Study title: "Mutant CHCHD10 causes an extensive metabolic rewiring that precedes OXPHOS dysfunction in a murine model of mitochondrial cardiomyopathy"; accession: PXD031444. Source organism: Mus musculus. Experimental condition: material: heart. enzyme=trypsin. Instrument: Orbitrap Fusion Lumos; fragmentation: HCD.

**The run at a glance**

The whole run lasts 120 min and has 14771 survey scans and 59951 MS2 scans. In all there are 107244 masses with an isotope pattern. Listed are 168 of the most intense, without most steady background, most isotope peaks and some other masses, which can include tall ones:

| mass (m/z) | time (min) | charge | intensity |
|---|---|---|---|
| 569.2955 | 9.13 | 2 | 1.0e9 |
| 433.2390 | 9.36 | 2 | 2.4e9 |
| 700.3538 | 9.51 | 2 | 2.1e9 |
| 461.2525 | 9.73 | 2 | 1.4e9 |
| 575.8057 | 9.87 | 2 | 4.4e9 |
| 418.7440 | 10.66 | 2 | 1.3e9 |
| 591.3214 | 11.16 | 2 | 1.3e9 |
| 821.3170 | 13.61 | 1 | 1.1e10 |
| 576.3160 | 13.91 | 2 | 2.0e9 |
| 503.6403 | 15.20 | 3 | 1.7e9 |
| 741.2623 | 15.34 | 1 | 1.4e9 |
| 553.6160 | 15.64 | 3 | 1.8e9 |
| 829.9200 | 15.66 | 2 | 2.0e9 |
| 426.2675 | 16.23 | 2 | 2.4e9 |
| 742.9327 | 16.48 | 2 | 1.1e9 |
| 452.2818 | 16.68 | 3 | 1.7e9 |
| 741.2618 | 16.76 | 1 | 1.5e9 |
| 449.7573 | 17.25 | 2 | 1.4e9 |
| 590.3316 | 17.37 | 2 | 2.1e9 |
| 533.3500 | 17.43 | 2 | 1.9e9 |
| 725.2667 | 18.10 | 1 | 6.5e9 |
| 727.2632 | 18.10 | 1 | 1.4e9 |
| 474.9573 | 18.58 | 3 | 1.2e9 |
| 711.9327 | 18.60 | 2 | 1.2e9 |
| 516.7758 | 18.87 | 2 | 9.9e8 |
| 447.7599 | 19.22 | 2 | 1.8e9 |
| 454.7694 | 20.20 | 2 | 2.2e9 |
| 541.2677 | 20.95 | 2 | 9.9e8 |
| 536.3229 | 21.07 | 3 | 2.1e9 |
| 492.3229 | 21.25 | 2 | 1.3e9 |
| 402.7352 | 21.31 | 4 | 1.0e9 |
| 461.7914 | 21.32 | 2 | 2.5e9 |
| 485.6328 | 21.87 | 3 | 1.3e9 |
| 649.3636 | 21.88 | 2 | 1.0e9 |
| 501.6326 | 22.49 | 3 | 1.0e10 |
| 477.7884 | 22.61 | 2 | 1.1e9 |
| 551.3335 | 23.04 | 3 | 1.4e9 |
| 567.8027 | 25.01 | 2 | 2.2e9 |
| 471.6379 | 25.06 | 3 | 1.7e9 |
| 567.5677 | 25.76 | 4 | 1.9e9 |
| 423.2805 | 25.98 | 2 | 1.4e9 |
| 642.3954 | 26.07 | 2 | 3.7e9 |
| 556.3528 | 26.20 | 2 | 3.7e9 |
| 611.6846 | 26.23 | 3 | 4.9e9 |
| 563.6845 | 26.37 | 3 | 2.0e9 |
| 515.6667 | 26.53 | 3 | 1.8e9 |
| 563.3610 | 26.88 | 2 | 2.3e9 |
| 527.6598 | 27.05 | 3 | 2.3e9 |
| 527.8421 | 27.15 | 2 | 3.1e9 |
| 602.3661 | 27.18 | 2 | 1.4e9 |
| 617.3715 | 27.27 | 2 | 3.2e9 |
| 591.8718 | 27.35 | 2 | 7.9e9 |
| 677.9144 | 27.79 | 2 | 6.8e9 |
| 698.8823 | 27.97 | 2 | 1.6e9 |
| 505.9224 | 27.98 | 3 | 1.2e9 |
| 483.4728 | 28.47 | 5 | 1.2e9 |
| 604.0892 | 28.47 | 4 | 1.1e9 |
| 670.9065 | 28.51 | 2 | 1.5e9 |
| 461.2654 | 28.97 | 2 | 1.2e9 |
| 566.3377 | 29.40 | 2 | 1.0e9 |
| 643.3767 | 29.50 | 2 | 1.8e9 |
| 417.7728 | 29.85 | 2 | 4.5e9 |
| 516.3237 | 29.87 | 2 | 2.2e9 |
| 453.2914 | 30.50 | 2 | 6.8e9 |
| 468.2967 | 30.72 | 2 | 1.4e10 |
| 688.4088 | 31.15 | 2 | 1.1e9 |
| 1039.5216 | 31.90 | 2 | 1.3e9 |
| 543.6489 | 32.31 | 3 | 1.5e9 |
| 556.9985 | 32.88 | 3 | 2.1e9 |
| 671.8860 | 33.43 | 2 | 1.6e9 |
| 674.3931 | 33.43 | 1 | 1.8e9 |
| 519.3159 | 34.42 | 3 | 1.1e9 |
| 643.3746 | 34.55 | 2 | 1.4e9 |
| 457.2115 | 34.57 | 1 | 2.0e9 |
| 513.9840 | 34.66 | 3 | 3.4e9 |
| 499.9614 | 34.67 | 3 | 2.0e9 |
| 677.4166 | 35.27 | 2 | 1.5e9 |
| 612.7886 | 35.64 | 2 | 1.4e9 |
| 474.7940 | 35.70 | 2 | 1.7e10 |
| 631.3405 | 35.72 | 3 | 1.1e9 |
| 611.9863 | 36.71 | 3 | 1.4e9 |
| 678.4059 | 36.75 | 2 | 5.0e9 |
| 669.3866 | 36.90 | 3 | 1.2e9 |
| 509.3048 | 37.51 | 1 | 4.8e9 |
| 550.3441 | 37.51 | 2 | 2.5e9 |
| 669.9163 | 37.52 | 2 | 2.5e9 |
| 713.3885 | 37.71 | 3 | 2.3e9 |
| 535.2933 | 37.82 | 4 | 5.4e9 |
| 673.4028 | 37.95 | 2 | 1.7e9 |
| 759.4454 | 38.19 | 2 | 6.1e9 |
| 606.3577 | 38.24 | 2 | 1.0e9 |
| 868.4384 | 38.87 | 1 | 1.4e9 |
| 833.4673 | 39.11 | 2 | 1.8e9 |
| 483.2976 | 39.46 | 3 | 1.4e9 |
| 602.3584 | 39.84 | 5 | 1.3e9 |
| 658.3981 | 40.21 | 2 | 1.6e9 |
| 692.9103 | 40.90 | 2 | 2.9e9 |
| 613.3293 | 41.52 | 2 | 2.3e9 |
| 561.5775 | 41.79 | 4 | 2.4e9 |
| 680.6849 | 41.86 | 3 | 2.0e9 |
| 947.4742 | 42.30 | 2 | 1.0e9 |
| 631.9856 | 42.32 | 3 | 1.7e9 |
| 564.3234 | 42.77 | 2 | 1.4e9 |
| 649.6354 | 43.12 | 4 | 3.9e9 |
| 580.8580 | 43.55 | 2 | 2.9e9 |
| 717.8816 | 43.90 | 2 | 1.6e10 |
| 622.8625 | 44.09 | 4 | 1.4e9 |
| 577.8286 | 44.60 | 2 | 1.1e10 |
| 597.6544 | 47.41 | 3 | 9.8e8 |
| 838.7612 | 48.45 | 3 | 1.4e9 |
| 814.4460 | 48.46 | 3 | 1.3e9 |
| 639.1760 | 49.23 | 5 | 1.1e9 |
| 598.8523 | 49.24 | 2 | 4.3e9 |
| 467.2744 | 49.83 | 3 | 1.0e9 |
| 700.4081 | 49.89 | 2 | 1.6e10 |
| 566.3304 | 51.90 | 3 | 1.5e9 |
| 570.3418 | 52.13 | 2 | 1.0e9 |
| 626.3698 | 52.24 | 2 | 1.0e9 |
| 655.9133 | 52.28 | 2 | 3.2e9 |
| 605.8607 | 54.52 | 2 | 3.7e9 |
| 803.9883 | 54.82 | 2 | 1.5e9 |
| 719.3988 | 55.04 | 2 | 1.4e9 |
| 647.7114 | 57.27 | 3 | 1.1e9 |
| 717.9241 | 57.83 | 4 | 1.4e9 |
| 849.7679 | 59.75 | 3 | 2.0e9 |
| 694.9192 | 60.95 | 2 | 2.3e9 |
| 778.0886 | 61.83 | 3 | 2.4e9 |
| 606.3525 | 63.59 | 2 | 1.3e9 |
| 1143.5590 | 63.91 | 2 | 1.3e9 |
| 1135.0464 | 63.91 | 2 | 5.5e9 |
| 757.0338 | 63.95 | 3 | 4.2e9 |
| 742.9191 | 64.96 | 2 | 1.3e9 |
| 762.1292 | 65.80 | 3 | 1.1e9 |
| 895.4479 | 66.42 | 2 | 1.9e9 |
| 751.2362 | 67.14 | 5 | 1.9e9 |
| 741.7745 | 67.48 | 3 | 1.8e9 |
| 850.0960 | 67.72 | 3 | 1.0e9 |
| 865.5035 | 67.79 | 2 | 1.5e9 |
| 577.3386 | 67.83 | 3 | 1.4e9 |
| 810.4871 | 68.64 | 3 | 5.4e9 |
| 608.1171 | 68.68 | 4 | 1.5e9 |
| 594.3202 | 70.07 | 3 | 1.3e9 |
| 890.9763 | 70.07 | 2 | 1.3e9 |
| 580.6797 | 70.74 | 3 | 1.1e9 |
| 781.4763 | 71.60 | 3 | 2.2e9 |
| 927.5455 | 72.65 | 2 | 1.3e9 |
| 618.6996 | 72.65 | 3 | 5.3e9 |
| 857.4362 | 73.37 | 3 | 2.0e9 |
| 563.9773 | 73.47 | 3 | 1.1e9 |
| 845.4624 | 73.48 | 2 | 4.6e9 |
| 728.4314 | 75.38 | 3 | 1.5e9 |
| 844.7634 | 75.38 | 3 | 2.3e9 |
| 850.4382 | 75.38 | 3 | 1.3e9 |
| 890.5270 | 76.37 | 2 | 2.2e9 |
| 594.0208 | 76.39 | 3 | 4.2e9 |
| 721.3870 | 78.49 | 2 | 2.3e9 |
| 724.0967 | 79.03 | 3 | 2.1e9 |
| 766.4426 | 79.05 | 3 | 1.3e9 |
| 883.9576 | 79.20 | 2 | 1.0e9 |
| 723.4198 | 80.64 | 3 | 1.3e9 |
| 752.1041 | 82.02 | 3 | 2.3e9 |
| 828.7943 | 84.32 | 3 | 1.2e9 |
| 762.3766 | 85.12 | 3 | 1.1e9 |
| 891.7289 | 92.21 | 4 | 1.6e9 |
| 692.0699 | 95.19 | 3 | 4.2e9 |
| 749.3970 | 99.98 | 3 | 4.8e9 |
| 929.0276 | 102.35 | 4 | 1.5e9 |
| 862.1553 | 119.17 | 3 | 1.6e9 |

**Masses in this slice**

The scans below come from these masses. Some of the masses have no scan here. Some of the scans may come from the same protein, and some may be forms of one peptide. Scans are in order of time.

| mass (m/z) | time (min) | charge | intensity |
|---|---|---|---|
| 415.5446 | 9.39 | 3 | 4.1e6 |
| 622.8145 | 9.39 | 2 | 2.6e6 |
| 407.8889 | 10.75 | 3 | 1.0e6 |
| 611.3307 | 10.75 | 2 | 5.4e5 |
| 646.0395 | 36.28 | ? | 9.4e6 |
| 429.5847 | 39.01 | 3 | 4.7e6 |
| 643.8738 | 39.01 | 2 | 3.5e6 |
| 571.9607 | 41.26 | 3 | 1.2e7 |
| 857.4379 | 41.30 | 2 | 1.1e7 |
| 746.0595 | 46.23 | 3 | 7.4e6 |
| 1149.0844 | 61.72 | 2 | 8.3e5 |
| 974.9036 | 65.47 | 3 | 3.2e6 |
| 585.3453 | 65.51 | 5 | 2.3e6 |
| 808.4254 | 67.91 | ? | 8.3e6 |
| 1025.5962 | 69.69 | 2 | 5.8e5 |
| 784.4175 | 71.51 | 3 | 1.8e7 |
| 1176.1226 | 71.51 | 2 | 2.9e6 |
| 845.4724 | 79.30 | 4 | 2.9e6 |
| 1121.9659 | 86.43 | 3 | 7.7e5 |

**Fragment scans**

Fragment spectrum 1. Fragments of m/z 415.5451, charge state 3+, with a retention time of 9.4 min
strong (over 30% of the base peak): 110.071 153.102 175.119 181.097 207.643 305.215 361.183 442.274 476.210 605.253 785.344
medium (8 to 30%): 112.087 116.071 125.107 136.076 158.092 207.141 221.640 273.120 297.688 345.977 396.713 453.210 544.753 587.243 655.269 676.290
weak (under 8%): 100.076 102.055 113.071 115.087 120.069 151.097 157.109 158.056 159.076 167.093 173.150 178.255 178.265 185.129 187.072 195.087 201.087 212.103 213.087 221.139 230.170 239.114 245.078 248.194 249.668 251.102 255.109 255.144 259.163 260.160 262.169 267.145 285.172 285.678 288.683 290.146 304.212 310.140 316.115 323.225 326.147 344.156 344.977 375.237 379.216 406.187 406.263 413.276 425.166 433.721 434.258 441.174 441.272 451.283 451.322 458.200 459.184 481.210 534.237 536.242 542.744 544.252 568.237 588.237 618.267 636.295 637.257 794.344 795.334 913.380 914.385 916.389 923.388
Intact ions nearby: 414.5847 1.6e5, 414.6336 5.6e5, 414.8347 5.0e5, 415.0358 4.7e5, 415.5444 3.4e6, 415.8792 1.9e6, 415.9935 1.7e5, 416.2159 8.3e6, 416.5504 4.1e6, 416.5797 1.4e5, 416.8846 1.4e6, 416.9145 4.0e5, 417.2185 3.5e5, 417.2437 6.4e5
Best match: [+304.2071]-ERSDYDR - 0.99
Marked peaks: y1 at 175.119, y2 at 290.146, y3 at 453.210, y4 at 568.237, y5 at 655.269, y6^2 at 406.187, b1 at 434.258, b4^2 at 396.713, y1-18 at 157.109, y1-17 at 158.092, y2-17 at 273.120, y5-18 at 637.257, y6-17 at 794.344, a1 at 406.263, imm(E) at 102.055, imm(R-17) at 112.087, imm(Y) at 136.076, tag ion at 305.215

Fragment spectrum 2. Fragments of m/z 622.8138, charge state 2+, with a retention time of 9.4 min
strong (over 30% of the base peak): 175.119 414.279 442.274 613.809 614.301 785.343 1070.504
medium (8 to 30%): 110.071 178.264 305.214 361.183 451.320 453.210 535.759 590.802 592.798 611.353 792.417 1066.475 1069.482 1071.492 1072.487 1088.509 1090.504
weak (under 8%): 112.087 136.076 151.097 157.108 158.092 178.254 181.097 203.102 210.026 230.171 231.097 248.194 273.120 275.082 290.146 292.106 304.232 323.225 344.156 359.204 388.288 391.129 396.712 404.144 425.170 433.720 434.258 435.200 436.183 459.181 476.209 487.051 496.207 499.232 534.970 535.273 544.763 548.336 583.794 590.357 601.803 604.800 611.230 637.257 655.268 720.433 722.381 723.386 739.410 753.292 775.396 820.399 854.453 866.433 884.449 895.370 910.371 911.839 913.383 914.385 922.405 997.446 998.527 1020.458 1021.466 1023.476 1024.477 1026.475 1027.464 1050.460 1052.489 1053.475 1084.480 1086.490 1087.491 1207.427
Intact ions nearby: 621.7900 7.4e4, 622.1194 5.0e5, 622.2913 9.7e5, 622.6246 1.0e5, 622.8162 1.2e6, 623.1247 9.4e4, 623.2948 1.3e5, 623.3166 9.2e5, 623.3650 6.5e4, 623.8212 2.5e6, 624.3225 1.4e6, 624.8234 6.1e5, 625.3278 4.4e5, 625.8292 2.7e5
The same neutral mass as scan 1, at another charge and at about the same time. Shared peaks include that scan's b1, b4^2, y1, y2, y3 and y5.
Best match: [+304.2071]-ERSDYDR - 0.85
Marked peaks: y1 at 175.119, y2 at 290.146, y3 at 453.210, y5 at 655.268, b1 at 434.258, b2 at 590.357, b4 at 792.417, b4^2 at 396.712, b6 at 1070.504, b6^2 at 535.759, y1-18 at 157.108, y1-17 at 158.092, y2-17 at 273.120, y3-18 at 435.200, y3-17 at 436.183, y5-18 at 637.257, b4-17 at 775.396, b6-18 at 1052.489, b6-17 at 1053.475, p-18^2 at 613.809, p-17^2 at 614.301, imm(R-17) at 112.087, imm(Y) at 136.076, tag ion at 305.214

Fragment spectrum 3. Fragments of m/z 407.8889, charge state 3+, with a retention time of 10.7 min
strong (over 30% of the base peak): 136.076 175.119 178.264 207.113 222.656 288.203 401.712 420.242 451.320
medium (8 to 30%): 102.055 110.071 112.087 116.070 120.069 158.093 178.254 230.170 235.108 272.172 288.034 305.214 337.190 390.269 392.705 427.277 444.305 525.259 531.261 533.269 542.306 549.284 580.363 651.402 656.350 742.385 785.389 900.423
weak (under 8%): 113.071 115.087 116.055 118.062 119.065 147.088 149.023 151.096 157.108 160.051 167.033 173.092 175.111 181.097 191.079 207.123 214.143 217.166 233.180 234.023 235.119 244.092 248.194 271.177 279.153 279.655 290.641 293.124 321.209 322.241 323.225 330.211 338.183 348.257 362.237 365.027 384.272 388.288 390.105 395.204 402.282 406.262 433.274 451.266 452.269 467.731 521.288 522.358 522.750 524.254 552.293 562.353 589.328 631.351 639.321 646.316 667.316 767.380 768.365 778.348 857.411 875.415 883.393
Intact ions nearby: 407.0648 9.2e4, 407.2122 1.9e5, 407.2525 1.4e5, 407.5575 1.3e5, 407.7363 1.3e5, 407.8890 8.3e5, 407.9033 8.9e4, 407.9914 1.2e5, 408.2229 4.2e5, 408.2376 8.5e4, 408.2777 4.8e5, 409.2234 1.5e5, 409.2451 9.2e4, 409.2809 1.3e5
Best match: [+304.2071]-DENDRLR - 0.95
Marked peaks: y1 at 175.119, y2 at 288.203, y3 at 444.305, y3^2 at 222.656, y5^2 at 337.190, y6^2 at 401.712, b1 at 420.242, b2 at 549.284, b4 at 778.348, b5^2 at 467.731, y1-18 at 157.108, y1-17 at 158.093, y2-17 at 271.177, y3-17 at 427.277, y3-17^2 at 214.143, y4-17 at 542.306, y5-17 at 656.350, y6-17 at 785.389, y6-18^2 at 392.705, a2 at 521.288, imm(E) at 102.055, imm(R-17) at 112.087, tag ion at 305.214

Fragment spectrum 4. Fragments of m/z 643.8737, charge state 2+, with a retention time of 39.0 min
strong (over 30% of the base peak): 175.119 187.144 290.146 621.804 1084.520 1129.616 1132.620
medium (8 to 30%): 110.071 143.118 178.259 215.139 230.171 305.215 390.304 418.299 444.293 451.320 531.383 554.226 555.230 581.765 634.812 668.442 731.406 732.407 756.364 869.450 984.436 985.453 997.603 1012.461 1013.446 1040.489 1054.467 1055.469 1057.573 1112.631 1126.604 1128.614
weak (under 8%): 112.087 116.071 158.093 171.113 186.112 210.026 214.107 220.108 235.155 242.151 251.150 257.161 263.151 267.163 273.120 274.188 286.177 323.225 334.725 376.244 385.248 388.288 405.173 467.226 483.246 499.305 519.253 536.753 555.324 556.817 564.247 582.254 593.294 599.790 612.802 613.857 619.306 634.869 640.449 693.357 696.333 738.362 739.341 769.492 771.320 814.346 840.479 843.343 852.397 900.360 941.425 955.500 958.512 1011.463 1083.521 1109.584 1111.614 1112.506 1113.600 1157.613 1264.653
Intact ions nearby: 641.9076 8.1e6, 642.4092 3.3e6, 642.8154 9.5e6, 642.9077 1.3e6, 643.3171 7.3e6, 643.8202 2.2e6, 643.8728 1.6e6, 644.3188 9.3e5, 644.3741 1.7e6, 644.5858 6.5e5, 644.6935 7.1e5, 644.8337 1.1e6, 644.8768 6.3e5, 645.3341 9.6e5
Best match: [+304.2071]-LIHTLDDR - 0.99
Marked peaks: y1 at 175.119, y2 at 290.146, y3 at 405.173, y5 at 619.306, y6 at 756.364, y7 at 869.450, b1 at 418.299, b2 at 531.383, b3 at 668.442, b4 at 769.492, b4^2 at 385.248, b6 at 997.603, b6^2 at 499.305, b7 at 1112.631, b7^2 at 556.817, y1-17 at 158.093, y2-17 at 273.120, y6-17 at 739.341, b4-18^2 at 376.244, a1 at 390.304, a3 at 640.449, p-18^2 at 634.869, int HTLD at 467.226, imm(H) at 110.071, imm(R-17) at 112.087, tag ion at 305.215

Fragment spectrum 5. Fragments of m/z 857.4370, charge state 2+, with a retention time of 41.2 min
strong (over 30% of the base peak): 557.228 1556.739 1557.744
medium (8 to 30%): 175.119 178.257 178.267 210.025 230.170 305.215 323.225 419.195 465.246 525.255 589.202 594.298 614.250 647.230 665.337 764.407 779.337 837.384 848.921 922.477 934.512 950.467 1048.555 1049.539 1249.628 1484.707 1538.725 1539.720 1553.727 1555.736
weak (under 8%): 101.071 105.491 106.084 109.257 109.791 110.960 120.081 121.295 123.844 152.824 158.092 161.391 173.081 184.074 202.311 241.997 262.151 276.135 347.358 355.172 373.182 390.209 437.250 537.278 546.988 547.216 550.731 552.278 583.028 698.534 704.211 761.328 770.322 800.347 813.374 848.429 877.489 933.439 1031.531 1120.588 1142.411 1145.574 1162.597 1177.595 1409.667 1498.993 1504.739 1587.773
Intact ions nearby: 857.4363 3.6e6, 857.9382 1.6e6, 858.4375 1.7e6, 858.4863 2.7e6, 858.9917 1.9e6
Best match: [+304.2071]-C[+57.0215]SNNGLVAGFQSR - 0.99
Marked peaks: y1 at 175.119, y2 at 262.151, y3 at 390.209, y4 at 537.278, y5 at 594.298, y6 at 665.337, y7 at 764.407, y8 at 877.489, y9 at 934.512, y10 at 1048.555, y11 at 1162.597, y12 at 1249.628, b1 at 465.246, b2 at 552.278, b5 at 837.384, b6 at 950.467, b7 at 1049.539, b9 at 1177.595, y1-17 at 158.092, y3-17 at 373.182, y11-17 at 1145.574, b6-17 at 933.439, b7-18 at 1031.531, a1 at 437.250, a6 at 922.477, p-18^2 at 848.429, p-17^2 at 848.921, int AGF at 276.135, imm(Q) at 101.071, imm(F) at 120.081, tag ion at 305.215

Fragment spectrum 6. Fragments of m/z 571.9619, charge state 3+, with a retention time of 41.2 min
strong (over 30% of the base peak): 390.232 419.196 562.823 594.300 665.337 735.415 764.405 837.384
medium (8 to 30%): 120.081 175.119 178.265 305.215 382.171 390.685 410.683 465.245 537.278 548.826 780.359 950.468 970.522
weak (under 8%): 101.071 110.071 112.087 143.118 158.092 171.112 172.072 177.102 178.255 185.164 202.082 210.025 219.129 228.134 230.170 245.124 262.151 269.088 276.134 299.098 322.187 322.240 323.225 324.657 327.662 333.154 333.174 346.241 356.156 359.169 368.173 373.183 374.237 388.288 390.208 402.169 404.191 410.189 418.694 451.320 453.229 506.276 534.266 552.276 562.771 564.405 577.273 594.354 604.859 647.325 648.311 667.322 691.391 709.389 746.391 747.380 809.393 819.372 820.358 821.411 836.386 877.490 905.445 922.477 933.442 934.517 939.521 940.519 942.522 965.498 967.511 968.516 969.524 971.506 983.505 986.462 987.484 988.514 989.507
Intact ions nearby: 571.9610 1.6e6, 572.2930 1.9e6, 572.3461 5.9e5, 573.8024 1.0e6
The same neutral mass as scan 5, in a different charge state and at about the same time. Shared peaks include that scan's y2, y3, y4, y5, y6, y7, y8 and y9.
Best match: [+304.2071]-C[+57.0215]SNNGLVAGFQSR - 0.99
Marked peaks: y1 at 175.119, y2 at 262.151, y3 at 390.208, y4 at 537.278, y5 at 594.300, y6 at 665.337, y6^2 at 333.174, y7 at 764.405, y8 at 877.490, y9 at 934.517, b1 at 465.245, b2 at 552.276, b4 at 780.359, b5 at 837.384, b6 at 950.468, y1-17 at 158.092, y2-17 at 245.124, y3-17 at 373.183, y5-17 at 577.273, y6-18 at 647.325, y6-17^2 at 324.657, y7-18 at 746.391, y7-17 at 747.380, b2-18 at 534.266, b3-18 at 648.311, b5-18 at 819.372, b5-17 at 820.358, b6-17 at 933.442, a5 at 809.393, a6 at 922.477, int GL-28 at 143.118, int GL at 171.112, int NG at 172.072, int SN at 202.082, int VAG at 228.134, int FQ at 276.134, int GFQ at 333.154, int AGFQ at 404.191, imm(Q) at 101.071, imm(R-17) at 112.087, imm(F) at 120.081, tag ion at 305.215

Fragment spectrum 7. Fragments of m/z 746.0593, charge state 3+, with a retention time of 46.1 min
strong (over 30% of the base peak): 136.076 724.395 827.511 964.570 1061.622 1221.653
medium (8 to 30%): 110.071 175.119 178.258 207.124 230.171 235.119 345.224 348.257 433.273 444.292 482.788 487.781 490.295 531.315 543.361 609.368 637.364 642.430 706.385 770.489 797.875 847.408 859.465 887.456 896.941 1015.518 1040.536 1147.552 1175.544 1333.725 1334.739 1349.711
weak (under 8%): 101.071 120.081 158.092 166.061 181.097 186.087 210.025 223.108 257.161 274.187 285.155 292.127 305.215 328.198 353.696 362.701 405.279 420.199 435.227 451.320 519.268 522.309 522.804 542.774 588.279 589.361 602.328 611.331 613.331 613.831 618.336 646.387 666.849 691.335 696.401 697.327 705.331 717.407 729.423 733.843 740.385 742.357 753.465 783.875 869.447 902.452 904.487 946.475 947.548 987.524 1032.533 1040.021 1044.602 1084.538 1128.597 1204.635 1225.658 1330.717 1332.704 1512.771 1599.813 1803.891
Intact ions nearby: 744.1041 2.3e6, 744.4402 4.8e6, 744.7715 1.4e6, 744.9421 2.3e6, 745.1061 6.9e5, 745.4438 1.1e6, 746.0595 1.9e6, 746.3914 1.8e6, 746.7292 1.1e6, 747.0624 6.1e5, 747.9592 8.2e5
Best match: [+304.2071]-QGFSYQC[+57.0215]PHGQVVVAVR - 0.99
Marked peaks: y1 at 175.119, y2 at 274.187, y3 at 345.224, y4 at 444.292, y5 at 543.361, y6 at 642.430, y7 at 770.489, y8 at 827.511, y9 at 964.570, y9^2 at 482.788, y10 at 1061.622, y10^2 at 531.315, y11 at 1221.653, y11^2 at 611.331, y12 at 1349.711, y13 at 1512.771, y14 at 1599.813, y16 at 1803.891, y16^2 at 902.452, b1 at 433.273, b2 at 490.295, b3 at 637.364, b4 at 724.395, b5 at 887.456, b6 at 1015.518, b7 at 1175.544, b9^2 at 705.331, b10^2 at 733.843, b11^2 at 797.875, b12^2 at 847.408, b13^2 at 896.941, b14^2 at 946.475, y1-17 at 158.092, y2-17 at 257.161, y3-17 at 328.198, y7-17 at 753.465, y9-17 at 947.548, y10-17 at 1044.602, y10-17^2 at 522.804, y11-17 at 1204.635, y12-17^2 at 666.849, b4-18 at 706.385, b5-18 at 869.447, a1 at 405.279, a3 at 609.368, a4 at 696.401, a5 at 859.465, a6 at 987.524, a7 at 1147.552, p-17^3 at 740.385, int GQ at 186.087, int PH-28 at 207.124, int PH at 235.119, int GQV at 285.155, int YQ at 292.127, int PHGQ at 420.199, int PHGQV at 519.268, int PHGQVV at 618.336, imm(Q) at 101.071, imm(H) at 110.071, imm(F) at 120.081, imm(Y) at 136.076, tag ion at 305.215

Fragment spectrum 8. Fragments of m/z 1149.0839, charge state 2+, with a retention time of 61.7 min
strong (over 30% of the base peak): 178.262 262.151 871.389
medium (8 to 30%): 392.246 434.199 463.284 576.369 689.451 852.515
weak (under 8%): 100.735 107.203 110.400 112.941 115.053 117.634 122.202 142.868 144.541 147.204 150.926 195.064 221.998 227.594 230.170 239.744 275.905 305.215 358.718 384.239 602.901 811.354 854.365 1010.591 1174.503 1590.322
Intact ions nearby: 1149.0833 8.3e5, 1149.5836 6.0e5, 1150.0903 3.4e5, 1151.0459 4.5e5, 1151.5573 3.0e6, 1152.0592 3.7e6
Best match: [+304.2071]-SALLYGTLSSEPPQDGDSR - 0.99
Marked peaks: y2 at 262.151, y4 at 434.199, y8 at 871.389, y11 at 1174.503, b1 at 392.246, b2 at 463.284, b3 at 576.369, b4 at 689.451, b5 at 852.515, b7 at 1010.591, y8-17 at 854.365, tag ion at 305.215

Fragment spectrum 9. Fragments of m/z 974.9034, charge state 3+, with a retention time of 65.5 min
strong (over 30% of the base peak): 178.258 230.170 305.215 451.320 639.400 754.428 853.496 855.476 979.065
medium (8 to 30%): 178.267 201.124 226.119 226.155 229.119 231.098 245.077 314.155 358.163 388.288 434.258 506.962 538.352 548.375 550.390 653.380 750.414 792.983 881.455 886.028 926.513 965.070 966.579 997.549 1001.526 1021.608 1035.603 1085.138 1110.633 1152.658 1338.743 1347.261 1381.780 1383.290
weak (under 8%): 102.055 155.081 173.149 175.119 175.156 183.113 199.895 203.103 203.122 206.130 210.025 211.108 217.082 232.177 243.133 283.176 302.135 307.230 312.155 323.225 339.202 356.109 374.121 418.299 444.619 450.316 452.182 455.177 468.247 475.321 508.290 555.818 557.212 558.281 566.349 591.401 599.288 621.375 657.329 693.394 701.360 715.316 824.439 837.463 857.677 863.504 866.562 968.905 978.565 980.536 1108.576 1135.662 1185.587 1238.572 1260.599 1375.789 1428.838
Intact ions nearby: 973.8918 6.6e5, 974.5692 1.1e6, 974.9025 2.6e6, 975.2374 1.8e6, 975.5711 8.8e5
Best match: [+304.2071]-EK[+304.2071]EDLDK[+304.2071]WIVTSDK[+304.2071] - 0.99
Marked peaks: y1 at 451.320, y2 at 566.349, y3 at 653.380, y4 at 754.428, y5 at 853.496, y6 at 966.579, y7 at 1152.658, y8^2 at 792.983, b1 at 434.258, b2 at 866.562, b4 at 1110.633, b4^2 at 555.818, b6 at 1338.743, b7^2 at 886.028, b8^2 at 979.065, b9^2 at 1035.603, b10^2 at 1085.138, b11^2 at 1135.662, p-18^3 at 968.905, int EDL at 358.163, imm(E) at 102.055, tag ion at 305.215

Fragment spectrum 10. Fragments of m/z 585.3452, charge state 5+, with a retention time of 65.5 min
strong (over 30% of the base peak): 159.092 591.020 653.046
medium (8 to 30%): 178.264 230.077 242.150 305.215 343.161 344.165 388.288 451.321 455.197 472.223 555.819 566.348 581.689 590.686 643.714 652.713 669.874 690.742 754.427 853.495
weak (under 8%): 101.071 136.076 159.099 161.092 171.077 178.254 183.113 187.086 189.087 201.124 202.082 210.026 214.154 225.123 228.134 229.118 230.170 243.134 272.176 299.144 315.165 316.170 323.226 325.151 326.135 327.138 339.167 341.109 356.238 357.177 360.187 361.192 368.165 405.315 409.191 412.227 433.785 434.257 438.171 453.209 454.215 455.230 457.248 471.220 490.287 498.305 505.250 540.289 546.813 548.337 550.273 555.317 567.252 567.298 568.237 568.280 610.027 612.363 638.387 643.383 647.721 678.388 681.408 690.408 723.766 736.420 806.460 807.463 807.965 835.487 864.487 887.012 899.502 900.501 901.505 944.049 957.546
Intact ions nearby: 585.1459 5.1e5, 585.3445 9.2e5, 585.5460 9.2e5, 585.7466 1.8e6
The same neutral mass as scan 9, in a different charge state and at about the same time. Shared peaks include that scan's b1, b4^2, y1, y2, y4 and y5.
Best match: [+304.2071]-EK[+304.2071]EDLDK[+304.2071]WIVTSDK[+304.2071] - 0.99
Marked peaks: y1 at 451.321, y2 at 566.348, y4 at 754.427, y5 at 853.495, b1 at 434.257, b2^2 at 433.785, b3^2 at 498.305, b4^2 at 555.819, b5^2 at 612.363, b6^2 at 669.874, b7^3 at 591.020, b8^3 at 653.046, b9^3 at 690.742, b10^3 at 723.766, y2-18 at 548.337, y4-18 at 736.420, y5-18 at 835.487, b4-18^2 at 546.813, int TS-28 at 161.092, int TS-18 at 171.077, int VT-18 at 183.113, int TS at 189.087, int VT at 201.124, int DL at 229.118, imm(W) at 159.092, tag ion at 305.215

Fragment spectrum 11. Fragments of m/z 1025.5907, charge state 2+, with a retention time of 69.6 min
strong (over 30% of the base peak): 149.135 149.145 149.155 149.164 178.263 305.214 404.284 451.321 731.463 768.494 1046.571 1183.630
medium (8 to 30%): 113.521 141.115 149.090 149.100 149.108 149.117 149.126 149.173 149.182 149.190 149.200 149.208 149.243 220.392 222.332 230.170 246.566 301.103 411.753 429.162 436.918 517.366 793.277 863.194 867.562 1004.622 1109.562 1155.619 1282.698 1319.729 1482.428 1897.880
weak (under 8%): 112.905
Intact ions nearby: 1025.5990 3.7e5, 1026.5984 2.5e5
Best match: [+304.2071]-VLVDGEEHVGFLK[+304.2071] - 0.90
Marked peaks: y1 at 451.321, y4 at 768.494, y5 at 867.562, y6 at 1004.622, y9 at 1319.729, b1 at 404.284, b2 at 517.366, b4 at 731.463, b7 at 1046.571, b8 at 1183.630, b9 at 1282.698, tag ion at 305.214

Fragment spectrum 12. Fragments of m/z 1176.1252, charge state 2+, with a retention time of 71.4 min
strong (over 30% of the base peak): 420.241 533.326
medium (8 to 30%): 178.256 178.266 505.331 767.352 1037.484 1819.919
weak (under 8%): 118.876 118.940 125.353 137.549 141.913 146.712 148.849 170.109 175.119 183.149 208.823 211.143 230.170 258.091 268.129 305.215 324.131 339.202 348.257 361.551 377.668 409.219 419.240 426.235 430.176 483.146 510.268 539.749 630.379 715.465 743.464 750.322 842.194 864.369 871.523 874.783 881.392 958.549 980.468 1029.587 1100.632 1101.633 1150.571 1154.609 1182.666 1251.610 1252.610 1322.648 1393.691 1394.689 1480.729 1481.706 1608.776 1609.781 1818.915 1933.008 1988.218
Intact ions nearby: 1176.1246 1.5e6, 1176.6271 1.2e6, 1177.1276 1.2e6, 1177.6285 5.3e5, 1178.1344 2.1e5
Best match: [+304.2071]-DIPLQSAATLGVNPC[+57.0215]TAYR - 0.99
Marked peaks: y1 at 175.119, y3 at 409.219, y4 at 510.268, y6 at 767.352, y7 at 881.392, y8 at 980.468, y9 at 1037.484, y10 at 1150.571, y11 at 1251.610, y12 at 1322.648, y13 at 1393.691, y14 at 1480.729, y15 at 1608.776, y17 at 1818.915, b1 at 420.241, b2 at 533.326, b3 at 630.379, b4 at 743.464, b5 at 871.523, b6 at 958.549, b7 at 1029.587, b8 at 1100.632, y6-17 at 750.322, y7-17 at 864.369, a2 at 505.331, a4 at 715.465, int IP-28 at 183.149, int IP at 211.143, int PC[+57.0215] at 258.091, int PLQ at 339.202, int PLQS at 426.235, int PC[+57.0215]TA at 430.176, tag ion at 305.215, b8+i at 1101.633, y11+i at 1252.610, y13+i at 1394.689, y15+i at 1609.781

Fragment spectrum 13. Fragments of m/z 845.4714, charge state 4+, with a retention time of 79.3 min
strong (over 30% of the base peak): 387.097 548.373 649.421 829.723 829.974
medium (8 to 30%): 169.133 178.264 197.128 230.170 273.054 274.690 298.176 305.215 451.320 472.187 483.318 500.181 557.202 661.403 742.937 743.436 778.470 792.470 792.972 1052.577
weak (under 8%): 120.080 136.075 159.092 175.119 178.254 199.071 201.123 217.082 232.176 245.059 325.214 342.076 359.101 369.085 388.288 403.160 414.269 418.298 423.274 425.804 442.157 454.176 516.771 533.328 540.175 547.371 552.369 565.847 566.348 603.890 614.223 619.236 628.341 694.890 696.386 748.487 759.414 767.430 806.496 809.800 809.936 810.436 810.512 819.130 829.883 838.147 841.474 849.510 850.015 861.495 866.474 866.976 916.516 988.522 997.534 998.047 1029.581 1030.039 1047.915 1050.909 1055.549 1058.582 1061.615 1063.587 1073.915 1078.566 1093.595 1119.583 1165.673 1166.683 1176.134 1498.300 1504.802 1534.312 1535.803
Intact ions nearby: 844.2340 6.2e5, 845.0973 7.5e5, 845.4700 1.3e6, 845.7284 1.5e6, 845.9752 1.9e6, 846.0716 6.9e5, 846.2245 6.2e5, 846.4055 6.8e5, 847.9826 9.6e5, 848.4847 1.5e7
Best match: [+304.2071]-LK[+304.2071]DLGADYVLTEEELRM[+15.9949]PETK[+304.2071] - 0.90
Marked peaks: y1 at 451.320, y2 at 552.369, y4 at 778.470, b1 at 418.298, b2^2 at 425.804, b3^2 at 483.318, b6^2 at 603.890, b7^2 at 661.403, b8^2 at 742.937, b9^2 at 792.470, y5-64 at 861.495, y6-18 at 1063.587, imm(Y) at 136.075, tag ion at 305.215, b8^2+i at 743.436, b9^2+i at 792.972

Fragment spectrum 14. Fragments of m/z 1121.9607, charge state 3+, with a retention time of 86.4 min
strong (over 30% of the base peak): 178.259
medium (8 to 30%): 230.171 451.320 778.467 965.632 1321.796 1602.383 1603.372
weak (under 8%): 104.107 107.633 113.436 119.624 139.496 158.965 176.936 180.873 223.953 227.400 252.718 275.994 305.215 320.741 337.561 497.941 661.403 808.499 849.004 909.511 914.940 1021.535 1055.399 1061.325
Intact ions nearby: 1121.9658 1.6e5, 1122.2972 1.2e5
Best match: [+304.2071]-LK[+304.2071]DLGADYVLTEEELRMPETK[+304.2071] picked at isotope +1 - 0.90
Marked peaks: y1 at 451.320, y4 at 778.467, y5 at 909.511, y14^2 at 1021.535, b3 at 965.632, b7 at 1321.796, b7^2 at 661.403, b10^2 at 849.004, tag ion at 305.215

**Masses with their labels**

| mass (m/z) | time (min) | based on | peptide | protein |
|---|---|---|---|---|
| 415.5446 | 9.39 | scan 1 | [+304.2071]-ERSDYDR | Srrt |
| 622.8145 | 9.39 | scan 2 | [+304.2071]-ERSDYDR | Srrt |
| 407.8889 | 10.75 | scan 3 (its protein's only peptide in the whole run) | [+304.2071]-DENDRLR | Homer2 (rests on one peptide) |
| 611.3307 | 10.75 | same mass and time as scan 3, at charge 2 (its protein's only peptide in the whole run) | [+304.2071]-DENDRLR | Homer2 (rests on one peptide) |
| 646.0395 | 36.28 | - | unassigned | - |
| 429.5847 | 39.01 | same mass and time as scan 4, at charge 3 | [+304.2071]-LIHTLDDR | Srrt |
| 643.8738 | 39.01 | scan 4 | [+304.2071]-LIHTLDDR | Srrt |
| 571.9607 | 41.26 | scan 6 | [+304.2071]-C[+57.0215]SNNGLVAGFQSR | Dpt |
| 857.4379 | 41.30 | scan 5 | [+304.2071]-C[+57.0215]SNNGLVAGFQSR | Dpt |
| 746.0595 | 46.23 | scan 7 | [+304.2071]-QGFSYQC[+57.0215]PHGQVVVAVR | Dpt |
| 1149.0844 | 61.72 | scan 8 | [+304.2071]-SALLYGTLSSEPPQDGDSR | Ndufaf1 |
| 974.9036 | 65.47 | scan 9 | [+304.2071]-EK[+304.2071]EDLDK[+304.2071]WIVTSDK[+304.2071] | Ndufaf1 |
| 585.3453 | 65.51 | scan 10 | [+304.2071]-EK[+304.2071]EDLDK[+304.2071]WIVTSDK[+304.2071] | Ndufaf1 |
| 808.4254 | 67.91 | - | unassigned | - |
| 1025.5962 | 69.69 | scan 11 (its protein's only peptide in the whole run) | [+304.2071]-VLVDGEEHVGFLK[+304.2071] | Emc7 (rests on one peptide) |
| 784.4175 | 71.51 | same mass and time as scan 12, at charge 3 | [+304.2071]-DIPLQSAATLGVNPC[+57.0215]TAYR | Mecr |
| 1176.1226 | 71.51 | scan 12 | [+304.2071]-DIPLQSAATLGVNPC[+57.0215]TAYR | Mecr |
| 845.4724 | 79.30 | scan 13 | [+304.2071]-LK[+304.2071]DLGADYVLTEEELRM[+15.9949]PETK[+304.2071] | Mecr |
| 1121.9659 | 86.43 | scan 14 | [+304.2071]-LK[+304.2071]DLGADYVLTEEELRMPETK[+304.2071] picked at isotope +1 | Mecr |

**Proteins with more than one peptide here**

- Scans 1, 2 and 4: 2 peptides of Serrate RNA effector molecule homolog (Srrt, Q99MR6). These scans cover residues 19-25 and 526-533 of its 875 residues.
- Scans 5, 6 and 7: 2 peptides of Dermatopontin (Dpt, Q9QZZ6). These scans cover residues 44-60 and 106-118 of its 201 residues.
- Scans 8, 9 and 10: 2 peptides of Complex I intermediate-associated protein 30, mitochondrial (Ndufaf1, Q9CWX2). These scans cover residues 130-143 and 161-179 of its 328 residues.
- Scans 12, 13 and 14: 2 peptides of Enoyl-[acyl-carrier-protein] reductase, mitochondrial (Mecr, Q9DCS3). These scans cover residues 155-173 and 228-248 of its 373 residues.